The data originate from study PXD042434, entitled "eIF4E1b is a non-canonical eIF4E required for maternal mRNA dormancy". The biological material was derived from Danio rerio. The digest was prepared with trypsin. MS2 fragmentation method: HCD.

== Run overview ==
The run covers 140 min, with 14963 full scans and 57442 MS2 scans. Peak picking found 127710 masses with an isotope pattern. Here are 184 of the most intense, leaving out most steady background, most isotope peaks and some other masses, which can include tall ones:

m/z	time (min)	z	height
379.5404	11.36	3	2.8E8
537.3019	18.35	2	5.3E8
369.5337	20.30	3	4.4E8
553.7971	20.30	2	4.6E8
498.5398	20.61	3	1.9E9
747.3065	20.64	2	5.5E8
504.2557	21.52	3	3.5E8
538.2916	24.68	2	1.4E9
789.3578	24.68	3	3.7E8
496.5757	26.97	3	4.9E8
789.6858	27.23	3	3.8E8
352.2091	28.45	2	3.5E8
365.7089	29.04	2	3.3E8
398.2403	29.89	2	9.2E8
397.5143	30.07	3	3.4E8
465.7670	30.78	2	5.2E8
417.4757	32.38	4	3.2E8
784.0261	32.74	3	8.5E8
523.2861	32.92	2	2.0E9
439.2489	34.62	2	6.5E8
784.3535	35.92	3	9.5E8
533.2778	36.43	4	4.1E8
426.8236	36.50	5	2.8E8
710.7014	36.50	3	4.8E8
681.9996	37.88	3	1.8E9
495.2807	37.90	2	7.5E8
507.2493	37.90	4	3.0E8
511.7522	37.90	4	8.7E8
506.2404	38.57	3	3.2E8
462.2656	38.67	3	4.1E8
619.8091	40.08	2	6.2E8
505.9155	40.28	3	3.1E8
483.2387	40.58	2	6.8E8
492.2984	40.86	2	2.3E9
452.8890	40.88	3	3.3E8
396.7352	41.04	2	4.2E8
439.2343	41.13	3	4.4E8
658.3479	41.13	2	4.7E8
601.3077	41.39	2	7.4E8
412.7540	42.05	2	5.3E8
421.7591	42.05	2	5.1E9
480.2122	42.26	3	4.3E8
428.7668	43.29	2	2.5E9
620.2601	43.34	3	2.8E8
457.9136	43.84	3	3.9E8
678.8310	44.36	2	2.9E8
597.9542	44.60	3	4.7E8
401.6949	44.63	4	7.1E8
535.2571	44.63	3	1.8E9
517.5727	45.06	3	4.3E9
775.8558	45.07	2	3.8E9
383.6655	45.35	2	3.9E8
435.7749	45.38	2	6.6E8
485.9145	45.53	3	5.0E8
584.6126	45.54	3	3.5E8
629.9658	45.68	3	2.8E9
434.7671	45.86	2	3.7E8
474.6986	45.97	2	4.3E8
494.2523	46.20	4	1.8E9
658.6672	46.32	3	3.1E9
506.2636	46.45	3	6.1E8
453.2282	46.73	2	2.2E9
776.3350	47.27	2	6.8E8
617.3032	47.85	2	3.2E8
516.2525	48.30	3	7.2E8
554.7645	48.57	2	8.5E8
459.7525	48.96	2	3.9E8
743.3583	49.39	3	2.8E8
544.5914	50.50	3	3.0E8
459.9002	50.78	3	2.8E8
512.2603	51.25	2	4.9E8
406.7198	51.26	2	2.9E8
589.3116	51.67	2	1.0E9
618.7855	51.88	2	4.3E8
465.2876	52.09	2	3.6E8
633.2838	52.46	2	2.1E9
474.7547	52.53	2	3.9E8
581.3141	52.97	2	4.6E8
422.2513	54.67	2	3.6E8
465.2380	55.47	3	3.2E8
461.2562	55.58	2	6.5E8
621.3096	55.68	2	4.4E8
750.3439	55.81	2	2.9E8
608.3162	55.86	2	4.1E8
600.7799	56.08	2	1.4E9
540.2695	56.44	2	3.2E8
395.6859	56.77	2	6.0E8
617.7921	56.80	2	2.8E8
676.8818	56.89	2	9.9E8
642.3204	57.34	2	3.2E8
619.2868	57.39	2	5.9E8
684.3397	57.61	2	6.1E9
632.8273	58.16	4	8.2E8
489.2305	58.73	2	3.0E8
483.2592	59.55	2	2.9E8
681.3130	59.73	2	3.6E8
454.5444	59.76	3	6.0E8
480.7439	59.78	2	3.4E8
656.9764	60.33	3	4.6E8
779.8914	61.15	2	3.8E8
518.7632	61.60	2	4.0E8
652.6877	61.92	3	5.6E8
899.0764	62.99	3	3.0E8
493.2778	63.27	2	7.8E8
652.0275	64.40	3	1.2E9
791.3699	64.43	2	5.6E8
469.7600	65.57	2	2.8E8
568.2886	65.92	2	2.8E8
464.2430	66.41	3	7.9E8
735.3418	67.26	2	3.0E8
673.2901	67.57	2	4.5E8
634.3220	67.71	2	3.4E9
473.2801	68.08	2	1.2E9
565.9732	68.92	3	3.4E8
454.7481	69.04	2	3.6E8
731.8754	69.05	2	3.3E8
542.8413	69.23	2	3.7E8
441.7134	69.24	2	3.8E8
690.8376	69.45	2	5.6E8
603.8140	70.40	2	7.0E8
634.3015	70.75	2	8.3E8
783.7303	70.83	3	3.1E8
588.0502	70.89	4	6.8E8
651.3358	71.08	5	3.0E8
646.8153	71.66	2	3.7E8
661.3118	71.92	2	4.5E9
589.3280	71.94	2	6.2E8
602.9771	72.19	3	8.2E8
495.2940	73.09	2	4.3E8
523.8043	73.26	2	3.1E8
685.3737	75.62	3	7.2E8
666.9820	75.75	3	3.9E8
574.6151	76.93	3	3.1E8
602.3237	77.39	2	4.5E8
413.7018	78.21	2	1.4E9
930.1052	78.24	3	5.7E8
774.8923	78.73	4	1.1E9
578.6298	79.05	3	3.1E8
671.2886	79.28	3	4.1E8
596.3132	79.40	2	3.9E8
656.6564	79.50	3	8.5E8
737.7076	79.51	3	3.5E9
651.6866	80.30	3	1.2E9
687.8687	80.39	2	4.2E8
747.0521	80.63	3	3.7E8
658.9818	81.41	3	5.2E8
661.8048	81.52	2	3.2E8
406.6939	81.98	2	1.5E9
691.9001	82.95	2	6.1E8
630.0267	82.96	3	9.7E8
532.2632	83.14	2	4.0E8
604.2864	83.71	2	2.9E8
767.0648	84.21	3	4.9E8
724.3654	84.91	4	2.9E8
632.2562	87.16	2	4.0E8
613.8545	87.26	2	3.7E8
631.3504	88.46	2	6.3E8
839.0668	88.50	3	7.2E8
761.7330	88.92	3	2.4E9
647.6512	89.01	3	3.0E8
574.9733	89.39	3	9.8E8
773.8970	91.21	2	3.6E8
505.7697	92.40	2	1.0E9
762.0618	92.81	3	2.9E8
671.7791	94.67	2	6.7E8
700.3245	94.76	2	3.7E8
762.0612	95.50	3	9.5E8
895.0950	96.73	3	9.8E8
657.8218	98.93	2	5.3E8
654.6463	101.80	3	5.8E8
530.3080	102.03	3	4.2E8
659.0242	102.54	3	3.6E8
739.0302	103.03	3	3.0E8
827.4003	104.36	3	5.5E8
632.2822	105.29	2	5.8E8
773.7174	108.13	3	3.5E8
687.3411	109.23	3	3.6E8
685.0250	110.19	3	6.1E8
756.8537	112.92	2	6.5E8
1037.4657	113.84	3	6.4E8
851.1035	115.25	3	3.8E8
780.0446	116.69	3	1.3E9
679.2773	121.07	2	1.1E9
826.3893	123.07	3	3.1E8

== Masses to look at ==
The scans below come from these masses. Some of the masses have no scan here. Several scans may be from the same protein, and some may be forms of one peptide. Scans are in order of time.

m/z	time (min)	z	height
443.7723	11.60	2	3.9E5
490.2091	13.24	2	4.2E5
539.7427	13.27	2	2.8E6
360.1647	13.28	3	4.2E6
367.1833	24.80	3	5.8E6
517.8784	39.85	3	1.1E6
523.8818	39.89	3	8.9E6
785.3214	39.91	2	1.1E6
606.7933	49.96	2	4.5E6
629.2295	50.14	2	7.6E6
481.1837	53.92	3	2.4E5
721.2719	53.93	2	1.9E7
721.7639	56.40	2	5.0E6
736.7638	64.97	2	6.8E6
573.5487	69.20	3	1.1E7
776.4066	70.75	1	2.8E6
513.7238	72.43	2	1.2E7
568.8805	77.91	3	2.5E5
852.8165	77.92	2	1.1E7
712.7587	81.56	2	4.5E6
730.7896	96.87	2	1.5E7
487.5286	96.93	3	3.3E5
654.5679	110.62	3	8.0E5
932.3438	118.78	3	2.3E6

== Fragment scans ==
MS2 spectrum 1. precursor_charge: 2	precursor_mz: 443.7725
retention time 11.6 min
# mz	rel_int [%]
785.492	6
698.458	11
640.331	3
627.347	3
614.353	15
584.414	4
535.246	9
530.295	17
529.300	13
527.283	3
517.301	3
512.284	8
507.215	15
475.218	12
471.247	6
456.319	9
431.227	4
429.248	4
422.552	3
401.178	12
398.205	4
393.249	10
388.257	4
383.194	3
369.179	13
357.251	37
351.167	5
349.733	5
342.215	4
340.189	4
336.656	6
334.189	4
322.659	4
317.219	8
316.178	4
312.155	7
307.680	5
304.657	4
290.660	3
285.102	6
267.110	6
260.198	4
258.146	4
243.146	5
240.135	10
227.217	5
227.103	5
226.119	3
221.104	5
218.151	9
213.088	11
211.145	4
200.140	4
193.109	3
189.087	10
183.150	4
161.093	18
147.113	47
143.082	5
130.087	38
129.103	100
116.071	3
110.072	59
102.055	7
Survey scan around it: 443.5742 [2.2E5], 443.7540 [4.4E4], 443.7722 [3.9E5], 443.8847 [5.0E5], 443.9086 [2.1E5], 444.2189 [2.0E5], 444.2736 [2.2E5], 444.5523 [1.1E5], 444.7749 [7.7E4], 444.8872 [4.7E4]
Assignment: TSNKVPLK - 0.99
Fragment annotation:
mz,ion
129.103,y1-H2O
147.113,y1
130.087,y1-NH3
357.251,y3
161.093,a2
530.295,b5
698.458,y6
189.087,b2
393.249,y7^2
456.319,y4
512.284,b5-H2O
785.492,y7
349.733,y6^2
260.198,y2
584.414,y5
429.248,int SNKV
342.215,int NKV
431.227,b4
627.347,b6

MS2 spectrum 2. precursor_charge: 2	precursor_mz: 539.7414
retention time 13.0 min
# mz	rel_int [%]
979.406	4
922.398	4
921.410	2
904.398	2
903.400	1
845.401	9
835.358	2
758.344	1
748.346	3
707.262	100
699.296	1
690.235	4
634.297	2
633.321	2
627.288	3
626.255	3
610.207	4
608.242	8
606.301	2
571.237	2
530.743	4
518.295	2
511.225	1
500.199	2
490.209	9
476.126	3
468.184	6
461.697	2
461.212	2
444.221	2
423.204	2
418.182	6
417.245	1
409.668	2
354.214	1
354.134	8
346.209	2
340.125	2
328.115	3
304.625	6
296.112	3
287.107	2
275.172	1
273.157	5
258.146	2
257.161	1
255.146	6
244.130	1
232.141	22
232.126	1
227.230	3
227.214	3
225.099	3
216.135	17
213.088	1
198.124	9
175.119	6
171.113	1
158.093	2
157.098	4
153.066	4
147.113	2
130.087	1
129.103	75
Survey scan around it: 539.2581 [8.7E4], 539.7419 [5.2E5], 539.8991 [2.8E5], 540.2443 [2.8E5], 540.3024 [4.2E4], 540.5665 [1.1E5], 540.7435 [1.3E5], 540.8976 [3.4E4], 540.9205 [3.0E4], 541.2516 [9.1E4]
Assignment: VGSKPC[+45.9877]NDGR - 0.90
Fragment annotation:
mz,ion
707.262,y6
129.103,a2
232.141,y2
216.135,a3
490.209,y9^2
354.134,y6^2
255.146,int GSK-H2O
175.119,y1
418.182,y7^2
273.157,int GSK
610.207,y5
922.398,y8
157.098,b2
530.743,precursor-H2O^2
690.235,y6-NH3
979.406,y9
476.126,int PC[+45.9877]ND
461.697,y8^2
461.212,y4
835.358,y7
409.668,y7-NH3^2
158.093,y1-NH3
244.130,b3
354.214,b4-H2O
Likely also present: HSDQASM[Oxidation]PDDTAAQK (3+, m/z 539.90): y1 147.113, b2 225.099, y2 275.172, b3 340.125, y3 346.209, y4 417.245, b4 468.184, y5 518.295, b6 626.255, y6 633.321, y7 748.346, y8 845.401

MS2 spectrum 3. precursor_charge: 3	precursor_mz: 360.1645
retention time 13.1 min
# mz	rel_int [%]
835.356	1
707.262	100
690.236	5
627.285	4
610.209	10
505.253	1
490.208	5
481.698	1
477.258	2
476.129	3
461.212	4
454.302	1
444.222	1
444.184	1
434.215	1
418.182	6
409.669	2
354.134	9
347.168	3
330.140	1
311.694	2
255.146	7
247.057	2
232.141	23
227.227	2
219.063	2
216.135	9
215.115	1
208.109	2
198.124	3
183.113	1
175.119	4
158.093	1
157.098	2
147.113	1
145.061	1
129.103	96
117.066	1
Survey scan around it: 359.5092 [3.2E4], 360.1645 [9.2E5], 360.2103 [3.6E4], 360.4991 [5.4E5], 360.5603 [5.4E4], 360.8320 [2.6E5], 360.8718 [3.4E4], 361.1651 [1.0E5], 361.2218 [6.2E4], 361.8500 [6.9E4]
The same neutral mass as scan 2, in a different charge state and at about the same time. The peaks in common include scan 2's y2, y4, y5, y6, y6^2, y7, y7^2 and y9^2.
Assignment: VGSKPC[+45.9877]NDGR - 0.90
Fragment annotation:
mz,ion
707.262,y6
129.103,a2
232.141,y2
610.209,y5
216.135,a3
354.134,y6^2
418.182,y7^2
490.208,y9^2
690.236,y6-NH3
461.212,y4
175.119,y1
476.129,int PC[+45.9877]ND
347.168,y3
157.098,b2
219.063,int PC[+45.9877]-CO
247.057,int PC[+45.9877]
409.669,y7-NH3^2
158.093,y1-NH3
444.184,y4-NH3
835.356,y7
117.066,int GS-CO
145.061,int GS
215.115,y2-NH3
330.140,y3-NH3
481.698,y9-NH3^2

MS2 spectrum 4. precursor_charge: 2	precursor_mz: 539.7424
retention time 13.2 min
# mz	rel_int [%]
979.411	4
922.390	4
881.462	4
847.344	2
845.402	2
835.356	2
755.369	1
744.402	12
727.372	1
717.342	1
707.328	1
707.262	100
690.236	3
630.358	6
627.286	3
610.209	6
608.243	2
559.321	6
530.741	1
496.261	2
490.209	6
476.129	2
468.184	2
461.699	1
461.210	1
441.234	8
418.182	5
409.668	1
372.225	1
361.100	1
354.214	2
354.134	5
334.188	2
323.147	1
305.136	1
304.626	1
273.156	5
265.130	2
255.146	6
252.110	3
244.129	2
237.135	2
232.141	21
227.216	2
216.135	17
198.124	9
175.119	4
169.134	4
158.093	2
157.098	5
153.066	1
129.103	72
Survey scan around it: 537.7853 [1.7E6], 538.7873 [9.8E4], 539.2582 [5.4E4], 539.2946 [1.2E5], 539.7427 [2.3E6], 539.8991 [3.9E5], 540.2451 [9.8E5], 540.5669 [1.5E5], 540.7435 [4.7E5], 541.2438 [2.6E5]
Same neutral mass as scan 3, at another charge and at about the same time. Recurring here: scan 3's y2, y4, y5, y6, y6^2, y7, y7^2 and y9^2.
Assignment: VGSKPC[+45.9877]NDGR - 0.90
Fragment annotation:
mz,ion
707.262,y6
129.103,a2
232.141,y2
216.135,a3
490.209,y9^2
255.146,int GSK-H2O
610.209,y5
418.182,y7^2
157.098,b2
273.156,int GSK
354.134,y6^2
979.411,y9
175.119,y1
922.390,y8
690.236,y6-NH3
835.356,y7
354.214,b4-H2O
476.129,int PC[+45.9877]ND
847.344,b8
244.129,b3
158.093,y1-NH3
461.699,y8^2
409.668,y7-NH3^2
461.210,y4
372.225,b4
361.100,int PC[+45.9877]N
530.741,precursor-H2O^2

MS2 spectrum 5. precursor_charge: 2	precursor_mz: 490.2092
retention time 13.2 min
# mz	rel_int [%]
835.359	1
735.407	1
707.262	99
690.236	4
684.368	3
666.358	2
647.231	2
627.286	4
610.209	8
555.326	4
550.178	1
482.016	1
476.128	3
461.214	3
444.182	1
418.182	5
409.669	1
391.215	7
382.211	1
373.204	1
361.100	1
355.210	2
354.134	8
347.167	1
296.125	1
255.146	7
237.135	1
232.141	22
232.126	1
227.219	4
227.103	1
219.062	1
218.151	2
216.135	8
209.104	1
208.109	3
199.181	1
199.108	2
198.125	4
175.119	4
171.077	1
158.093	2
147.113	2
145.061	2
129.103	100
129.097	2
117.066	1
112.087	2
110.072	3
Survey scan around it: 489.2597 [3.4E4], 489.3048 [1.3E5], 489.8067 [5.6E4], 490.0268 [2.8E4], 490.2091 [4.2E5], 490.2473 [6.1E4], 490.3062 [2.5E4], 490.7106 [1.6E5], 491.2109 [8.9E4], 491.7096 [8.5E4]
Against scan 2, this peptide measures about 99.06 Da lighter. Shared peaks include that scan's y1, y2, y4, y5, y6, y6^2, y7 and y7^2. Shifted by that mass: that scan's b3 to 145.061 (b2 here).
Assignment: GSKPC[+45.9877]NDGR - 0.90
Fragment annotation:
mz,ion
707.262,y6
232.141,y2
610.209,y5
216.135,int SK
354.134,y6^2
255.146,b3-H2O
418.182,y7^2
690.236,y6-NH3
175.119,y1
198.125,int SK-H2O
476.128,int PC[+45.9877]ND
461.214,y4
112.087,imm(R-NH3)
158.093,y1-NH3
145.061,b2
117.066,a2
409.669,y7-NH3^2
444.182,y4-NH3
361.100,int PC[+45.9877]N
835.359,y7
347.167,y3

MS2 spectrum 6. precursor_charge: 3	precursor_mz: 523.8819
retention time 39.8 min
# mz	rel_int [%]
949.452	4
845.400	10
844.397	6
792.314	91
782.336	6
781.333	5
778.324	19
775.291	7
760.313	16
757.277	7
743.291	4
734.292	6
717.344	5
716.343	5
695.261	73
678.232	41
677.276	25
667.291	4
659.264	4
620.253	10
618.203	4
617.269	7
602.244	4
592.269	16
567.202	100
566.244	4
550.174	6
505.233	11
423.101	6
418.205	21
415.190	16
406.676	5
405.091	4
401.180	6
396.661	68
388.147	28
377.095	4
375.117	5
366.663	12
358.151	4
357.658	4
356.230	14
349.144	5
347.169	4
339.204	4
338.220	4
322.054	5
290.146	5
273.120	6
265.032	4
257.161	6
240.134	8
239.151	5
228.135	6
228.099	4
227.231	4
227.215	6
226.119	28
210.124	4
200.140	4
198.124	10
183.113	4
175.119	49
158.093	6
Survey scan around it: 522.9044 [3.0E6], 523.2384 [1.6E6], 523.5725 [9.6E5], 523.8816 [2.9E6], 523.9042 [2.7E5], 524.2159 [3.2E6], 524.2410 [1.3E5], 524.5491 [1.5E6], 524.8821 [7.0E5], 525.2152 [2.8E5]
Assignment: KQVC[+45.9877]DGTPQC[+45.9877]QDR - 0.90
Fragment annotation:
mz,ion
567.202,y4
792.314,y6
695.261,y5
396.661,y6^2
175.119,y1
678.232,y5-NH3
226.119,int PQ
388.147,y6-NH3^2
677.276,b6
418.205,y3
778.324,b7
760.313,b7-H2O
356.230,b3
620.253,b5
198.124,int PQ-CO
240.134,b2-NH3
775.291,y6-NH3
228.135,int QV
257.161,b2
550.174,y4-NH3
401.180,y3-NH3
158.093,y1-NH3
423.101,int C[+45.9877]DGT
273.120,y2-NH3
290.146,y2
322.054,int C[+45.9877]DG
239.151,b2-H2O
375.117,int PQC[+45.9877]
200.140,int QV-CO
618.203,int PQC[+45.9877]QD
339.204,b3-NH3
659.264,b6-H2O
265.032,int C[+45.9877]D
602.244,b5-H2O
338.220,b3-H2O

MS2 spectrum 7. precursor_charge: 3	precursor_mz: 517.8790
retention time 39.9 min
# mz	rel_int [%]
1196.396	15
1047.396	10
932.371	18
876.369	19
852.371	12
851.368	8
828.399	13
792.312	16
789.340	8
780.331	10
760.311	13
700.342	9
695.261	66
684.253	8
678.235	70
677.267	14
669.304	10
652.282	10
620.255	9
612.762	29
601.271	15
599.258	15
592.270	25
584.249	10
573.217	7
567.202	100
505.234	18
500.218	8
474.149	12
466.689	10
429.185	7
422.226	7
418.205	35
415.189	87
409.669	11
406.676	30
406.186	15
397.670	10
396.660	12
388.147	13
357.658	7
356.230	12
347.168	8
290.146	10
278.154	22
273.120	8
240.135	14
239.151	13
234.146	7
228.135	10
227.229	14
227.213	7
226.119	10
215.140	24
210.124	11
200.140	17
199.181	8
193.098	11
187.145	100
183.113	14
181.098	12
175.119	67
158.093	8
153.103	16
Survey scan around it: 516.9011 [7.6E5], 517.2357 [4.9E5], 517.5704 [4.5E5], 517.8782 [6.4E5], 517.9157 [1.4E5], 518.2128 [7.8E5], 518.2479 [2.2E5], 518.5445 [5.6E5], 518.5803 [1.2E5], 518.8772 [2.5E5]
Assignment: KQVC[+45.9877]DGT[-18.0106]PQC[+45.9877]QDR - 0.40
Fragment annotation:
mz,ion
567.202,y4
678.235,y5-NH3
175.119,y1
695.261,y5
418.205,y3
932.371,y8
200.140,int QV-CO
792.312,y6
153.103,int T[-18.0106]P-CO
1196.396,y10
240.135,b2-NH3
388.147,y6-NH3^2
239.151,b2-H2O
760.311,b7
181.098,int T[-18.0106]P
356.230,b3
396.660,y6^2
290.146,y2
228.135,int QV
466.689,y8^2
226.119,int PQ
1047.396,y9
620.255,b5
273.120,y2-NH3
158.093,y1-NH3
429.185,b8^2

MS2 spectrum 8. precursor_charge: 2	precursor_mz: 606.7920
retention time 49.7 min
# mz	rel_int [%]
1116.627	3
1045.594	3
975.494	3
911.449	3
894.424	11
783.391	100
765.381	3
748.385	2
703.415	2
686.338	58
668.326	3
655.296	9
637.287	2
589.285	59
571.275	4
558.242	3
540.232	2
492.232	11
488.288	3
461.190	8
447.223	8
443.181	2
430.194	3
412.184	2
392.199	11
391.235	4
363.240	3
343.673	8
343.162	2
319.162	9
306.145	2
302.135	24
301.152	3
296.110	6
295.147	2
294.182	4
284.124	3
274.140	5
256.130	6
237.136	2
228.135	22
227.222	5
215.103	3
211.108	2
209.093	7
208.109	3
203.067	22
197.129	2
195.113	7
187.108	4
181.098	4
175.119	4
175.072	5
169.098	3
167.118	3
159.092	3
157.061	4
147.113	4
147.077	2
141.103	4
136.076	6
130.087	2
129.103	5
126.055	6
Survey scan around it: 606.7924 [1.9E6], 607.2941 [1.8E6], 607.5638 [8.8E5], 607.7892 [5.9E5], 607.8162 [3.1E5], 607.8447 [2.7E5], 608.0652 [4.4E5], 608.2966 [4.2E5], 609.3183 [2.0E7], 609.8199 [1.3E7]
Assignment: SDVQPPPPVC[+45.9877]K - 0.90
Fragment annotation:
mz,ion
783.391,y7
589.285,y5
686.338,y6
302.135,b3
203.067,b2
228.135,int VQ
492.232,y4
392.199,y7^2
894.424,y8-NH3
343.673,y6^2
195.113,int PP
296.110,y2
129.103,y1-H2O
175.072,a2
274.140,a3
294.182,int PPV
147.113,y1
187.108,int DV-CO
391.235,int PPPV
911.449,y8
167.118,int PP-CO
488.288,int PPPPV
215.103,int DV
284.124,b3-H2O
430.194,b4
443.181,int PPVC[+45.9877]
130.087,y1-NH3
197.129,int PV
540.232,int PPPVC[+45.9877]
343.162,int DVQ
412.184,b4-H2O
295.147,y5^2
637.287,int PPPPVC[+45.9877]

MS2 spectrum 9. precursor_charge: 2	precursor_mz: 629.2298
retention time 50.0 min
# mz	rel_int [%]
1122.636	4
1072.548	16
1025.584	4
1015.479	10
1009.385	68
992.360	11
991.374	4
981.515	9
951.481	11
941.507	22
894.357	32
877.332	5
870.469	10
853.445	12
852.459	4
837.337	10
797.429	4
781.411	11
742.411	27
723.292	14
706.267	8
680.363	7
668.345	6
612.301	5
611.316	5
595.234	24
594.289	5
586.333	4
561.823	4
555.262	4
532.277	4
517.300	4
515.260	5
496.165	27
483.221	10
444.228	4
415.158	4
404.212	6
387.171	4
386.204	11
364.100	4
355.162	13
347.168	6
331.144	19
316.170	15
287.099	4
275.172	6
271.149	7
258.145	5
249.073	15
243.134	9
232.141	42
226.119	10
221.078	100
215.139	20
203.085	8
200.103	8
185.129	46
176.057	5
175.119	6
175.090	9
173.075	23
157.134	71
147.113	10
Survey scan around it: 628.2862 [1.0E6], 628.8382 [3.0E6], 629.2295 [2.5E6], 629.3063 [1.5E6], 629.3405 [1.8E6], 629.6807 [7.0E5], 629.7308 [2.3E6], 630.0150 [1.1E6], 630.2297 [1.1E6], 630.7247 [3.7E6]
Assignment: C[+45.9877]VDGNQVC[+45.9877]DGR - 0.90
Fragment annotation:
mz,ion
221.078,a2
1009.385,y9
232.141,y2
894.357,y8
496.165,y4
595.234,y5
249.073,b2
723.292,y6
992.360,y9-NH3
837.337,y7
706.267,y6-NH3
175.119,y1
347.168,y3
877.332,y8-NH3
287.099,int DGN
364.100,b3
991.374,y9-H2O
415.158,int DGNQ
Likely also present: AIMAQLPQEQK (2+, m/z 628.84): y1 147.113, b2 185.129, y2 275.172, b3 316.170, y3 404.212, y4 532.277, y6 742.411, y7 870.469, y8 941.507, y9 1072.548

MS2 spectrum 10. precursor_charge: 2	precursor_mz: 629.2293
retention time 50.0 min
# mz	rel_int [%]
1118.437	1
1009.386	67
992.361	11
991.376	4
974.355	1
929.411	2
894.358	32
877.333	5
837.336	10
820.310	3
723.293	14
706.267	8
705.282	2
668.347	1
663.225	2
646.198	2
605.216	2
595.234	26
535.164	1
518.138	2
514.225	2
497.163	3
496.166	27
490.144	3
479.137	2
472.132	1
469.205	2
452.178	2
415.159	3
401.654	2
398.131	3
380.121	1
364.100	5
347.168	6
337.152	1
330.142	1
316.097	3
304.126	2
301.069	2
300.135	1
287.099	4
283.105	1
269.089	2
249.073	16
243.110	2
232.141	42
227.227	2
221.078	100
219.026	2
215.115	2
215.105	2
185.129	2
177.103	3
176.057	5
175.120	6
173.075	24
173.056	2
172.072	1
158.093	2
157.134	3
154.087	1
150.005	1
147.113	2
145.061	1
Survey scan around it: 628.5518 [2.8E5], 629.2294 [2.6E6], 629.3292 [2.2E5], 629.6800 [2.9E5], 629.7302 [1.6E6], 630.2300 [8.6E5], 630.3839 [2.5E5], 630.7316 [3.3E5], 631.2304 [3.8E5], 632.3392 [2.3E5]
The same precursor as scan 9 and at about the same time. The peaks in common include scan 9's y2, y3, y4, y5, y6, y7, y8 and y9.
Assignment: C[+45.9877]VDGNQVC[+45.9877]DGR - 0.90
Fragment annotation:
mz,ion
221.078,a2
1009.386,y9
232.141,y2
894.358,y8
496.166,y4
595.234,y5
249.073,b2
723.293,y6
992.361,y9-NH3
837.336,y7
706.267,y6-NH3
347.168,y3
175.120,y1
877.333,y8-NH3
364.100,b3
287.099,int DGN
991.376,y9-H2O
415.159,int DGNQ
820.310,y7-NH3
158.093,y1-NH3
173.056,int DG
705.282,y6-H2O
518.138,b5-NH3
215.115,y2-NH3
243.110,int NQ
646.198,b6-NH3
663.225,b6
215.105,int VD
479.137,y4-NH3
172.072,int GN
330.142,y3-NH3
535.164,b5
145.061,int DG-CO

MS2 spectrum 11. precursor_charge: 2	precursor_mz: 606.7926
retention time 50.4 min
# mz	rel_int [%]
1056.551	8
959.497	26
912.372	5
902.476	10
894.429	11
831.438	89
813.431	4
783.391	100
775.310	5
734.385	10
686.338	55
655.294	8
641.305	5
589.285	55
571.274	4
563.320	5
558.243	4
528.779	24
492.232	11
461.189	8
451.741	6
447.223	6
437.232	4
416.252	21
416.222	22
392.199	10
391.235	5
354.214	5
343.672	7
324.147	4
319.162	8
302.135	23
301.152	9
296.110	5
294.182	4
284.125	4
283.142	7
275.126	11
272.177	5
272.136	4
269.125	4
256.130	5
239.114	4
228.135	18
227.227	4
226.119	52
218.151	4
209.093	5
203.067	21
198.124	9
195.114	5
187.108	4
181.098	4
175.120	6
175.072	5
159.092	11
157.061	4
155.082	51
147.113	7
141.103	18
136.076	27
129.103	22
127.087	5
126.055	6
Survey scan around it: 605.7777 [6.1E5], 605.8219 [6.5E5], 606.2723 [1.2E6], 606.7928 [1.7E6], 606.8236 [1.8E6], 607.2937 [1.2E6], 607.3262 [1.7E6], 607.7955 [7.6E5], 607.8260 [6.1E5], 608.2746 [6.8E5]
Same precursor as scan 8. Shared peaks include scan 8's y1, y2, y4, y5, y6, y6^2, y7 and y7^2.
Assignment: SDVQPPPPVC[+45.9877]K - 0.90
Fragment annotation:
mz,ion
783.391,y7
589.285,y5
686.338,y6
302.135,b3
129.103,y1-H2O
203.067,b2
492.232,y4
894.429,y8-NH3
392.199,y7^2
147.113,y1
343.672,y6^2
175.072,a2
296.110,y2
391.235,int PPPV
294.182,int PPV
284.125,b3-H2O
Likely also present: GVPGAPGNFPTAK (2+, m/z 606.82): y2 218.151, y4 416.252, y5 563.320, y7 734.385, y8 831.438, y9 902.476, y10 959.497, y11 1056.551

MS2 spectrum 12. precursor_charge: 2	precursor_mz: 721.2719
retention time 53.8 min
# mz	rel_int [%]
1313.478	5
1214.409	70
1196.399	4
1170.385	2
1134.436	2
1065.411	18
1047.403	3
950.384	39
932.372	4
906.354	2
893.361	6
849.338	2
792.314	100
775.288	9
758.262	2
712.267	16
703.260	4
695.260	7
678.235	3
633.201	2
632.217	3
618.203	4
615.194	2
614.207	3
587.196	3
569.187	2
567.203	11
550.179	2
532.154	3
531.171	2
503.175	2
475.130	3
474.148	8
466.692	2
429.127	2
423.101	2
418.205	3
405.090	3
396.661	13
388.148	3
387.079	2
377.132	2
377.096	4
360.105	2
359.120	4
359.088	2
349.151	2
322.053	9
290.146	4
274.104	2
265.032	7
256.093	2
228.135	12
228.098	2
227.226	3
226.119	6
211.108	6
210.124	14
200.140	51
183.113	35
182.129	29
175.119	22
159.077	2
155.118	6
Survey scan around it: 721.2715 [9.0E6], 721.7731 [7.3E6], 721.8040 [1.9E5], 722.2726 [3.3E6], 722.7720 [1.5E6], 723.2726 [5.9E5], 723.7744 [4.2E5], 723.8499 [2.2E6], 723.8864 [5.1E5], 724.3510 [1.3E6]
Against scan 6, this peptide measures about 128.09 Da lighter. Shared peaks include that scan's y1, y2, y3, y4, y5, y6 and y6^2. Moved by the same mass: scan 6's b3 to 228.135 (b2 here).
Assignment: QVC[+45.9877]DGTPQC[+45.9877]QDR - 0.90
Fragment annotation:
mz,ion
792.314,y6
1214.409,y10
200.140,a2
950.384,y8
175.119,y1
1065.411,y9
712.267,precursor-H2O^2
210.124,b2-H2O
396.661,y6^2
228.135,b2
567.203,y4
775.288,y6-NH3
322.053,int C[+45.9877]DG
474.148,b4-H2O
265.032,int C[+45.9877]D
695.260,y5
893.361,y7
211.108,b2-NH3
226.119,int PQ
1313.478,y11
1196.399,y10-H2O
359.120,b3-H2O
932.372,y8-H2O
618.203,int PQC[+45.9877]QD
290.146,y2
475.130,b4-NH3
418.205,y3
1047.403,y9-H2O
632.217,b6-H2O
678.235,y5-NH3
532.154,b5-NH3
388.148,y6-NH3^2
423.101,int C[+45.9877]DGT
531.171,b5-H2O
360.105,b3-NH3
503.175,int PQC[+45.9877]Q
377.132,b3
466.692,y8-H2O^2
159.077,int GT
633.201,b6-NH3
550.179,y4-NH3
256.093,int DGT-H2O
274.104,int DGT

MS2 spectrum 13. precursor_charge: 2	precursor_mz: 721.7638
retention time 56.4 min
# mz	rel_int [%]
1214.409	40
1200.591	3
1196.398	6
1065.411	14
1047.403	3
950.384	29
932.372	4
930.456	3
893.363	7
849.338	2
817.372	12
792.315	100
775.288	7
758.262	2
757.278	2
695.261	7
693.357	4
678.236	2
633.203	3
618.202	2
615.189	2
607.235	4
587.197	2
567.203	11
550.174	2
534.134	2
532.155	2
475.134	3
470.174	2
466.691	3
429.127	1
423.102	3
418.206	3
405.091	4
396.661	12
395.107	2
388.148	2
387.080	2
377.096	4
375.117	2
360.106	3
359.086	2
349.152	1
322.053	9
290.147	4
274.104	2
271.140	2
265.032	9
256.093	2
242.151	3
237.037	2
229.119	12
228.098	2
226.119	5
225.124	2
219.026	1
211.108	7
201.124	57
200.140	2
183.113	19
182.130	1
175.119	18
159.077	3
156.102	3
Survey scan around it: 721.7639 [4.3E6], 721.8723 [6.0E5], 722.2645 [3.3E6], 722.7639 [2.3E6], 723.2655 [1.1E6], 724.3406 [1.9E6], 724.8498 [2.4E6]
Compared with scan 12, the neutral mass is about 0.98 Da heavier. Shared peaks include scan 12's y4, y5, y6, y6^2, y7, y8, y9 and y10. Shifted by that mass: that scan's b2 to 229.119.
Assignment: Q[+0.9840]VC[+45.9877]DGTPQC[+45.9877]QDR - 0.90
Fragment annotation:
mz,ion
792.315,y6
201.124,a2
1214.409,y10
950.384,y8
175.119,y1
1065.411,y9
229.119,b2
396.661,y6^2
567.203,y4
265.032,int C[+45.9877]D
322.053,int C[+45.9877]DG
775.288,y6-NH3
211.108,b2-H2O
695.261,y5
893.363,y7
1196.398,y10-H2O
226.119,int PQ
290.147,y2
932.372,y8-H2O
418.206,y3
360.106,b3-H2O
1047.403,y9-H2O
466.691,y8-H2O^2
423.102,int C[+45.9877]DGT
159.077,int GT
475.134,b4-H2O
633.203,b6-H2O
678.236,y5-NH3
256.093,int DGT-H2O
618.202,int PQC[+45.9877]QD
388.148,y6-NH3^2
375.117,int PQC[+45.9877]
274.104,int DGT
237.037,int C[+45.9877]D-CO
532.155,b5-H2O

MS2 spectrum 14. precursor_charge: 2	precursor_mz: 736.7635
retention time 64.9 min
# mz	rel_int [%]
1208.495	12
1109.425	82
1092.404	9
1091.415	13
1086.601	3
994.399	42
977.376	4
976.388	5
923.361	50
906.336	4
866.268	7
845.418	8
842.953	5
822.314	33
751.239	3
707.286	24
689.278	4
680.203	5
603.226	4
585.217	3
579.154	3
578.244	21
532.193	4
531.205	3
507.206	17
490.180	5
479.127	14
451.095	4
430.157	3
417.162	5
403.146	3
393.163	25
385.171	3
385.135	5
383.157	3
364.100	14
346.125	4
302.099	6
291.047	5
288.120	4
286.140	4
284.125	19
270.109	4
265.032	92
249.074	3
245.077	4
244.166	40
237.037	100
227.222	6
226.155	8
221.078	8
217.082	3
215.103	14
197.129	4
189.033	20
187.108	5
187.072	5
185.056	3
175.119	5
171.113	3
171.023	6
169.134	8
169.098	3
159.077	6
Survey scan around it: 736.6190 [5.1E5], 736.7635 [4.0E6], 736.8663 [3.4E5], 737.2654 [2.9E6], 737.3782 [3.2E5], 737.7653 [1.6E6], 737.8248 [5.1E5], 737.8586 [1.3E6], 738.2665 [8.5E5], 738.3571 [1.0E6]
Assignment: DC[+45.9877]VDATDEANC[+45.9877]PK - 0.90
Fragment annotation:
mz,ion
237.037,a2
265.032,b2
1109.425,y10
923.361,y8
994.399,y9
244.166,y2
822.314,y7
393.163,y3
707.286,y6
578.244,y5
507.206,y4
479.127,b4
364.100,b3
215.103,int VD
1091.415,y10-H2O
1208.495,y11
1092.404,y10-NH3
221.078,int C[+45.9877]V-CO
226.155,y2-H2O
159.077,int DA-CO
187.072,int DA
187.108,int VD-CO
490.180,y4-NH3
417.162,int ATDE
976.388,y9-H2O
288.120,int DAT
286.140,int VDA
977.376,y9-NH3
689.278,y6-H2O
906.336,y8-NH3
270.109,int DAT-H2O
245.077,int DE
346.125,int TDE
217.082,int TD
249.074,int C[+45.9877]V
403.146,y7-NH3^2
430.157,int DEAN

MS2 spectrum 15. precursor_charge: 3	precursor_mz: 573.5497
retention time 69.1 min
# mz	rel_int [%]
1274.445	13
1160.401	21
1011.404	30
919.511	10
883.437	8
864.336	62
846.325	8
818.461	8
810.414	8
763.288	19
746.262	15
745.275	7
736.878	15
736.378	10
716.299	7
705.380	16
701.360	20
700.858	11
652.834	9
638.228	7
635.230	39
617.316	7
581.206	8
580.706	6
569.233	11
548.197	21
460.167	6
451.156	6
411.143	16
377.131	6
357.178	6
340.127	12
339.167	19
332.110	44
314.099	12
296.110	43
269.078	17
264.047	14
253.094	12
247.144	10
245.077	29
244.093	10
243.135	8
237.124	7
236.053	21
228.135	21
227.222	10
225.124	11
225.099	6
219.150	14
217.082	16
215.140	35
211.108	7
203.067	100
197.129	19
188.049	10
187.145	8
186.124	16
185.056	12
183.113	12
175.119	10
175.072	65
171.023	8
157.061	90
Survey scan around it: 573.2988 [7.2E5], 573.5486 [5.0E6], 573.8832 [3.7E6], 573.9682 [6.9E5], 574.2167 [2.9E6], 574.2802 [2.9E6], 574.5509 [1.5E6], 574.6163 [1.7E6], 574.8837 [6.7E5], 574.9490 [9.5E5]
Assignment: SDELNC[+45.9877]FTQSHDC[+45.9877]K - 0.90
Fragment annotation:
mz,ion
203.067,b2
175.072,a2
864.336,y7
332.110,b3
296.110,y2
635.230,y5
215.140,int EL-CO
1011.404,y8
245.077,int DE
236.053,int NC[+45.9877]-CO
228.135,int LN
1160.401,y9
548.197,y4
763.288,y6
339.167,int ELN-H2O
217.082,int DE-CO
746.262,y6-NH3
264.047,int NC[+45.9877]
1274.445,y10
314.099,b3-H2O
253.094,int HD
340.127,int SHD
185.056,b2-H2O
225.124,int EL-H2O
243.135,int EL
846.325,y7-H2O
581.206,y9^2 M+1
745.275,y6-H2O
377.131,int LNC[+45.9877]
225.099,int SH
357.178,int ELN
580.706,y9^2

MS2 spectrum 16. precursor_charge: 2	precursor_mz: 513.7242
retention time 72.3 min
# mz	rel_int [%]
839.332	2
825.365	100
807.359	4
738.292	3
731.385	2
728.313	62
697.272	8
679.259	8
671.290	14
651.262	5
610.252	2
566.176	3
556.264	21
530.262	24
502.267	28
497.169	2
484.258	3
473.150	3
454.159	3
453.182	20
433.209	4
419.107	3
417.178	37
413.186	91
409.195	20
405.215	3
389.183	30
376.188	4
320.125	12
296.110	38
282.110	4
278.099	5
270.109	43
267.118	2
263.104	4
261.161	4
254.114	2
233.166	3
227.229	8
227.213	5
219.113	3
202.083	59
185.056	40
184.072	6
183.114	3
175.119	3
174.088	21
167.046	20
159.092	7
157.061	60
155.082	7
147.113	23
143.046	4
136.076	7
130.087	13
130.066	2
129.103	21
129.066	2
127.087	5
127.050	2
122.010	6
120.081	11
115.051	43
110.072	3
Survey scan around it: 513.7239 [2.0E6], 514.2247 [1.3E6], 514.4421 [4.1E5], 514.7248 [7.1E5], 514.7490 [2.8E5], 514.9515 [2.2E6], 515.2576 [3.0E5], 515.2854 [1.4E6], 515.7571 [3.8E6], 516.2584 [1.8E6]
Assignment: SNPGDFLC[+45.9877]K - 0.90
Fragment annotation:
mz,ion
825.365,y7
413.186,y7^2
728.313,y6
202.083,b2
270.109,int PGD
185.056,b2-NH3
296.110,y2
417.178,int PGDF
530.262,int PGDFL
147.113,y1
174.088,a2
556.264,y4
129.103,y1-H2O
409.195,y3
671.290,y5
130.087,y1-NH3
320.125,int GDF
120.081,imm(F)
679.259,int PGDFLC[+45.9877]
155.082,int PG
184.072,b2-H2O
278.099,y2-H2O
127.087,int PG-CO
263.104,int DF
261.161,int FL
433.209,int GDFL
282.110,b3-NH3
376.188,int DFL
807.359,y7-H2O
454.159,b5-NH3
233.166,int FL-CO

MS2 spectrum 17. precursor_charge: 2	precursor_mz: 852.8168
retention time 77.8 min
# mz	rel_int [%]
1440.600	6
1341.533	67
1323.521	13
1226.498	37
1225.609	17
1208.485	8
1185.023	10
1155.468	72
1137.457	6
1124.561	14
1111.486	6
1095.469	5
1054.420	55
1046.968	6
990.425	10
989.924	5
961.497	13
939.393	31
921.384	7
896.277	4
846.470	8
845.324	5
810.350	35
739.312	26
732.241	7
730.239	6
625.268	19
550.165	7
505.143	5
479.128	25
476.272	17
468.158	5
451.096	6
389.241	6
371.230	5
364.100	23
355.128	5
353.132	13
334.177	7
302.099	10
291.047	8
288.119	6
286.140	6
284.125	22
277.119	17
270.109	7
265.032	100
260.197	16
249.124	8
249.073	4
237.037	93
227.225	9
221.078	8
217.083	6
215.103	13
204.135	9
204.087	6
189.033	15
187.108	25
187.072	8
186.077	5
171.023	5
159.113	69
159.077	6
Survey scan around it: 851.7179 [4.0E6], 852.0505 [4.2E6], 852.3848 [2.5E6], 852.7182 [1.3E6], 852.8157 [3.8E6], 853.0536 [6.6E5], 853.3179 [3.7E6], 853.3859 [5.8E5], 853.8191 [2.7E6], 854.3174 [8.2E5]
Assignment: DC[+45.9877]VDATDEANC[+45.9877]SEIK - 0.90
Fragment annotation:
mz,ion
265.032,b2
237.037,a2
1155.468,y10
1341.533,y12
1054.420,y9
1226.498,y11
810.350,y7
939.393,y8
739.312,y6
479.128,b4
187.108,int VD-CO
364.100,b3
625.268,y5
476.272,y4
260.197,y2
1323.521,y12-H2O
215.103,int VD
187.072,int DA
221.078,int C[+45.9877]V-CO
1208.485,y11-H2O
921.384,y8-H2O
270.109,int DAT-H2O
550.165,b5
288.119,int DAT
286.140,int VDA
217.083,int TD
389.241,y3
1137.457,y10-H2O
159.077,int DA-CO
1440.600,y13
371.230,y3-H2O
249.073,int C[+45.9877]V

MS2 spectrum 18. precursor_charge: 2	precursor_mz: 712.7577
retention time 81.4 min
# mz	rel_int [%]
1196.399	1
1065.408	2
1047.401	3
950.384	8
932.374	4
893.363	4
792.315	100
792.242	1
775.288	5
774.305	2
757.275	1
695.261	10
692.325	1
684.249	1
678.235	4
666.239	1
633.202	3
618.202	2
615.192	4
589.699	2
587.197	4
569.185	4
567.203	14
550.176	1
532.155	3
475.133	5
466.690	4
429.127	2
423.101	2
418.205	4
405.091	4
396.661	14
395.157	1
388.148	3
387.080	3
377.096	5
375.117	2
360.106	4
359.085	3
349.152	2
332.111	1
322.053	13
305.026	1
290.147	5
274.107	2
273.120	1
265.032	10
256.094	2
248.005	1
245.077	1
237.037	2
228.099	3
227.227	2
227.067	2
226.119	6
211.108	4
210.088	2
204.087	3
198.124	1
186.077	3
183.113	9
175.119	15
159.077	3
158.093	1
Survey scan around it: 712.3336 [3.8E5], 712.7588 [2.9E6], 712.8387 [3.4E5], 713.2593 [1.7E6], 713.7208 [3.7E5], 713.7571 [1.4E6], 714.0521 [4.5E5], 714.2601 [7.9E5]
Compared with scan 12, this peptide measures about 17.03 Da lighter. Shared peaks include scan 12's y3, y4, y5, y6, y6^2, y7, y8 and y9. Moved by the same mass: scan 12's b2 to 211.108, b3 to 360.106.
Assignment: [-17.0265]-QVC[+45.9877]DGTPQC[+45.9877]QDR - 0.90
Fragment annotation:
mz,ion
792.315,y6
175.119,y1
567.203,y4
396.661,y6^2
322.053,int C[+45.9877]DG
695.261,y5
265.032,int C[+45.9877]D
183.113,a2
950.384,y8
226.119,int PQ
775.288,y6-NH3
475.133,b4
290.147,y2
932.374,y8-H2O
893.363,y7
615.192,b6-H2O
360.106,b3
211.108,b2
678.235,y5-NH3
418.205,y3
466.690,y8-H2O^2
159.077,int GT
633.202,b6
532.155,b5
388.148,y6-NH3^2
1047.401,y9-H2O
618.202,int PQC[+45.9877]QD
1065.408,y9
423.101,int C[+45.9877]DGT
375.117,int PQC[+45.9877]
237.037,int C[+45.9877]D-CO
774.305,y6-H2O
550.176,y4-NH3
1196.399,y10-H2O
332.111,a3
273.120,y2-NH3
198.124,int PQ-CO
158.093,y1-NH3

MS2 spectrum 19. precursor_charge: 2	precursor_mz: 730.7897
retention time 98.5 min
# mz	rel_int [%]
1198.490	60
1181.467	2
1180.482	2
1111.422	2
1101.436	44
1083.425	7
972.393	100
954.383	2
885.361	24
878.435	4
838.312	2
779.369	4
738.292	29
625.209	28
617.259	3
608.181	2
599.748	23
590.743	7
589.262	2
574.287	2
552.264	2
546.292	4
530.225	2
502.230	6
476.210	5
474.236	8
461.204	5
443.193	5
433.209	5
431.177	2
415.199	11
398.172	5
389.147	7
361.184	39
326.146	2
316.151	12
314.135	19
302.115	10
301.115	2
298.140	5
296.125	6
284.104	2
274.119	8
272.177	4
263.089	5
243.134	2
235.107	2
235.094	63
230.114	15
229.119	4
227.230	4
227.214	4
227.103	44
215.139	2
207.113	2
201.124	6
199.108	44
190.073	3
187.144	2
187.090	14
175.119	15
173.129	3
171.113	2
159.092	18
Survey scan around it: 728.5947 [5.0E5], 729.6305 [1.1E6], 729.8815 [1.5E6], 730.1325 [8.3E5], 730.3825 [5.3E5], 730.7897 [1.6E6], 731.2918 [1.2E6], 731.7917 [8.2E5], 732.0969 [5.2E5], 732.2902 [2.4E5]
Assignment: C[+45.9877]IPESFLC[+45.9877]DGER - 0.90
Fragment annotation:
mz,ion
972.393,y8
235.094,a2
1198.490,y10
1101.436,y9
199.108,int PE-CO
227.103,int PE
361.184,y3
738.292,y6
625.209,y5
885.361,y7
599.748,y10^2
314.135,int PES
175.119,y1
1083.425,y9-H2O
590.743,y10-H2O^2
296.125,int PES-H2O
263.089,b2
461.204,int PESF
476.210,y4
207.113,int SF-CO
235.107,int SF
1180.482,y10-H2O
1181.467,y10-NH3
954.383,y8-H2O
574.287,int PESFL
608.181,y5-NH3

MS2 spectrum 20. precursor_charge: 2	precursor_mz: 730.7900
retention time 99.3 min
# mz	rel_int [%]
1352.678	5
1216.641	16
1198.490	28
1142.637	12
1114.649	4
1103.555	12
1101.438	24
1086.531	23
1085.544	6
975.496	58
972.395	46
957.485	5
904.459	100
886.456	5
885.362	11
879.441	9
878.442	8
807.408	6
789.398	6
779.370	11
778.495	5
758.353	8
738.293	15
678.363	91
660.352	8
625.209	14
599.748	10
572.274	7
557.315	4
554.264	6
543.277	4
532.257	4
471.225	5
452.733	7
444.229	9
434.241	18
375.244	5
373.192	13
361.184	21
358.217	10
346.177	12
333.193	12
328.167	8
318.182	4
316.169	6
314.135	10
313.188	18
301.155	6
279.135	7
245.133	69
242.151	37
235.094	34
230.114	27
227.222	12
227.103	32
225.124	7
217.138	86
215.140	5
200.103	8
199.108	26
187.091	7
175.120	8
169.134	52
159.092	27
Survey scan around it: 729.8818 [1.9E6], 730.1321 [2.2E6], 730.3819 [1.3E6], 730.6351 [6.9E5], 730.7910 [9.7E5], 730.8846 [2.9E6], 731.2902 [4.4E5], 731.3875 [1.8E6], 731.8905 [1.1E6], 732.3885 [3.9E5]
Same precursor as scan 19. Shared peaks include that scan's y3, y5, y6, y7, y8, y9, y10 and y10^2.
Assignment: C[+45.9877]IPESFLC[+45.9877]DGER - 0.90
Fragment annotation:
mz,ion
972.395,y8
235.094,a2
1198.490,y10
1101.438,y9
361.184,y3
738.293,y6
625.209,y5
885.362,y7
599.748,y10^2
175.120,y1

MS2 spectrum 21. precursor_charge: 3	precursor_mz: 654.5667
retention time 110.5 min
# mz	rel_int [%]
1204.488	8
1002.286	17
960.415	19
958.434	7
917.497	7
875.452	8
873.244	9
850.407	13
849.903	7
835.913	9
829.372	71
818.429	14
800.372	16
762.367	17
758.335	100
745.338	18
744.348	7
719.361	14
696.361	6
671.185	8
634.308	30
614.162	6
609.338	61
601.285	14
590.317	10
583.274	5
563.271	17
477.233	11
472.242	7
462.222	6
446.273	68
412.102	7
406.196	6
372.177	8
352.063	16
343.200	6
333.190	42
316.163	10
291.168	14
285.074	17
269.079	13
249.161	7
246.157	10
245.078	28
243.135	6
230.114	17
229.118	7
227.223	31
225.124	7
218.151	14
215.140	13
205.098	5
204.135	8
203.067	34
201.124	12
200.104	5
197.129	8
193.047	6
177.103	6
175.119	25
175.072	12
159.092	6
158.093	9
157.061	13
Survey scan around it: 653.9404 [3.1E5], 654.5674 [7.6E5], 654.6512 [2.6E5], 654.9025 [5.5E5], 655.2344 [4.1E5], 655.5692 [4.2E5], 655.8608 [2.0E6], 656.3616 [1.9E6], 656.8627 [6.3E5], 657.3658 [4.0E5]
Assignment: SDC[+45.9877]FDGSDEMAC[+45.9877]YLSAR - 0.90
Fragment annotation:
mz,ion
758.335,y6
829.372,y7
446.273,y4
609.338,y5
333.190,y3
203.067,b2
245.078,int DE
175.119,y1
960.415,y8
1002.286,b9
352.063,b3
201.124,int LS
175.072,a2
316.163,y3-NH3
246.157,y2
873.244,b8
158.093,y1-NH3
1204.488,y10
671.185,b6
412.102,int DC[+45.9877]F
614.162,b5

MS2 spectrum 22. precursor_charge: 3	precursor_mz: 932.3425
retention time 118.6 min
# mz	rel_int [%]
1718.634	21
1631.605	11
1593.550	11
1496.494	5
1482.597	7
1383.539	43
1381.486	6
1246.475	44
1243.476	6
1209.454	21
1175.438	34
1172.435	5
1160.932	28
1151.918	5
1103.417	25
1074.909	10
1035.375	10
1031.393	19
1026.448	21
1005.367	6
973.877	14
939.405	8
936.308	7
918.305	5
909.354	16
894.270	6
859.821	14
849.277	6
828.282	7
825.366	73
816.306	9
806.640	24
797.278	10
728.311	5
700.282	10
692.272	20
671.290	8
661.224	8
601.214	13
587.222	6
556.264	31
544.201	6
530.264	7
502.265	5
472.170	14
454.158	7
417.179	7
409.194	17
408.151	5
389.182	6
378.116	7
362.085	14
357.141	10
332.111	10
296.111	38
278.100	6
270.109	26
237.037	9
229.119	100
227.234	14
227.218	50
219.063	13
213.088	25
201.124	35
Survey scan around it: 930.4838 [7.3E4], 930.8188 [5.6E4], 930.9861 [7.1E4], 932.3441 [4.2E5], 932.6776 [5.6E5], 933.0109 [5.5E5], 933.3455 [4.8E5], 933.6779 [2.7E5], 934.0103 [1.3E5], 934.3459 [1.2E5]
Against scan 16, this peptide measures about 1768.57 Da heavier. Recurring here: scan 16's y2, y3, y4, y5, y6 and y7.
Assignment: LDC[+45.9877]PDGSDEVSC[+45.9877]VHAC[+45.9877]SNPGDFLC[+45.9877]K - 0.90
Fragment annotation:
mz,ion
229.119,b2
825.366,y7
1246.475,y11
1383.539,y12
296.111,y2
201.124,a2
1175.438,y10
556.264,y4
1160.932,y21^2
270.109,int PDG
213.088,int PD
1103.417,y20^2
806.640,y22^3
1718.634,y15
1026.448,y9
1209.454,y22^2
692.272,y12^2
1031.393,y18^2
409.194,y3
909.354,y16^2
859.821,y15^2
472.170,int PDGSD
973.877,y17^2
362.085,int DC[+45.9877]P
601.214,int PDGSDE
1631.605,y14
1074.909,y19^2
332.111,int SDE
357.141,int PDGS
237.037,int SC[+45.9877]
816.306,y14^2
939.405,y8
671.290,y5
1482.597,y13
378.116,b3
530.264,int PGDFL
417.179,int PGDF
278.100,y2-H2O
849.277,b8
728.311,y6
1151.918,y21-H2O^2

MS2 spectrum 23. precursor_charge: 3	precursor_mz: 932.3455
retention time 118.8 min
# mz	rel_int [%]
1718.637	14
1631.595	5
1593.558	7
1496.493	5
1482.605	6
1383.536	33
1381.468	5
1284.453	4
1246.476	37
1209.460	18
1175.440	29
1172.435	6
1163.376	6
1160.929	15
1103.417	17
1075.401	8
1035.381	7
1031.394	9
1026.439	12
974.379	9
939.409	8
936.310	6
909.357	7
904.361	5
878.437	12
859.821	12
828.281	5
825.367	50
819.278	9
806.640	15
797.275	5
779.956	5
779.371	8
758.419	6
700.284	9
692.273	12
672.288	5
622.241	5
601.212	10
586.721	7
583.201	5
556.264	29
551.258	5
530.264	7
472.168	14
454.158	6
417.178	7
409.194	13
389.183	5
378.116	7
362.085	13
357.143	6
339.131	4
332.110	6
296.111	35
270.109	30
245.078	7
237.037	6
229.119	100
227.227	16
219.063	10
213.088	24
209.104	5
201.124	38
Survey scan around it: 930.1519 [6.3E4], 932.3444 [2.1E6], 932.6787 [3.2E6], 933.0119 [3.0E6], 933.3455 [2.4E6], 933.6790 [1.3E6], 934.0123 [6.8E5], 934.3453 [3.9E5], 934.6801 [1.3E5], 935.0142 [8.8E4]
Same precursor as scan 22 and at about the same time. Shared peaks include scan 22's y15, y15^2, y16^2, y18^2, y20^2, y21^2, y22^2 and y22^3.
Assignment: LDC[+45.9877]PDGSDEVSC[+45.9877]VHAC[+45.9877]SNPGDFLC[+45.9877]K - 0.90
Fragment annotation:
mz,ion
229.119,b2
825.367,y7
201.124,a2
1246.476,y11
296.111,y2
1383.536,y12
270.109,int PDG
1175.440,y10
556.264,y4
213.088,int PD
1209.460,y22^2
1103.417,y20^2
806.640,y22^3
1160.929,y21^2
472.168,int PDGSD
1718.637,y15
409.194,y3
362.085,int DC[+45.9877]P
859.821,y15^2
1026.439,y9
692.273,y12^2
601.212,int PDGSDE
1031.394,y18^2
939.409,y8
530.264,int PGDFL
245.078,int DE
378.116,b3
909.357,y16^2
417.178,int PGDF
1482.605,y13
357.143,int PDGS
332.110,int SDE
237.037,int SC[+45.9877]
1631.595,y14
209.104,int HA

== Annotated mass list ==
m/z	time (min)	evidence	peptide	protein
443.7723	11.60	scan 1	TSNKVPLK	si:dkey-88l16.3
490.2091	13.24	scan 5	GSKPC[+45.9877]NDGR	si:dkey-88l16.3
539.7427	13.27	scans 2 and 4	VGSKPC[+45.9877]NDGR	si:dkey-88l16.3
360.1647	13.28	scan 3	VGSKPC[+45.9877]NDGR	si:dkey-88l16.3
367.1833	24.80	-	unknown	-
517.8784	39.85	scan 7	KQVC[+45.9877]DGT[-18.0106]PQC[+45.9877]QDR (only a guess)	si:dkey-88l16.3, if the peptide is right
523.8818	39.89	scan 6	KQVC[+45.9877]DGTPQC[+45.9877]QDR	si:dkey-88l16.3
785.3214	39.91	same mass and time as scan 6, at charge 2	KQVC[+45.9877]DGTPQC[+45.9877]QDR	si:dkey-88l16.3
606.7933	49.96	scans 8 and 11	SDVQPPPPVC[+45.9877]K	si:dkey-88l16.3
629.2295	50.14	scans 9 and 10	C[+45.9877]VDGNQVC[+45.9877]DGR	si:dkey-88l16.3
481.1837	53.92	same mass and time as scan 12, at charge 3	QVC[+45.9877]DGTPQC[+45.9877]QDR	si:dkey-88l16.3
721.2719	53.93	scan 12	QVC[+45.9877]DGTPQC[+45.9877]QDR	si:dkey-88l16.3
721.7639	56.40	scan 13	Q[+0.9840]VC[+45.9877]DGTPQC[+45.9877]QDR	si:dkey-88l16.3
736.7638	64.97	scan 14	DC[+45.9877]VDATDEANC[+45.9877]PK	si:dkey-88l16.3
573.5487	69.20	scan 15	SDELNC[+45.9877]FTQSHDC[+45.9877]K	si:dkey-88l16.3
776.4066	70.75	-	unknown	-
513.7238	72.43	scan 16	SNPGDFLC[+45.9877]K	si:dkey-88l16.3
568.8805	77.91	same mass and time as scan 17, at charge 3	DC[+45.9877]VDATDEANC[+45.9877]SEIK	si:dkey-88l16.3
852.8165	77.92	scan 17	DC[+45.9877]VDATDEANC[+45.9877]SEIK	si:dkey-88l16.3
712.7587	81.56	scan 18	[-17.0265]-QVC[+45.9877]DGTPQC[+45.9877]QDR	si:dkey-88l16.3
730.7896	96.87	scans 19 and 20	C[+45.9877]IPESFLC[+45.9877]DGER	si:dkey-88l16.3
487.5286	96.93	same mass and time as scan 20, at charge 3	C[+45.9877]IPESFLC[+45.9877]DGER	si:dkey-88l16.3
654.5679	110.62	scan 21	SDC[+45.9877]FDGSDEMAC[+45.9877]YLSAR	si:dkey-88l16.3
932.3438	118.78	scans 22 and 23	LDC[+45.9877]PDGSDEVSC[+45.9877]VHAC[+45.9877]SNPGDFLC[+45.9877]K	si:dkey-88l16.3

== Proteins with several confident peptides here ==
- Scans 1, 2, 3, 4, 5, 6, 8, 9, 10, 11, 12, 13, 14, 15, 16, 17, 18, 19, 20, 21, 22 and 23: 14 peptides of Uncharacterized protein si:dkey-88l16.3 isoform X1 (si:dkey-88l16.3, A0AC58GLH5). These scans cover residues 1005-1029, 1198-1224, 1245-1259, 1273-1283, 1306-1330, 1335-1370 and 1373-1382 of its 3896 residues. Scan 7 may belong here too.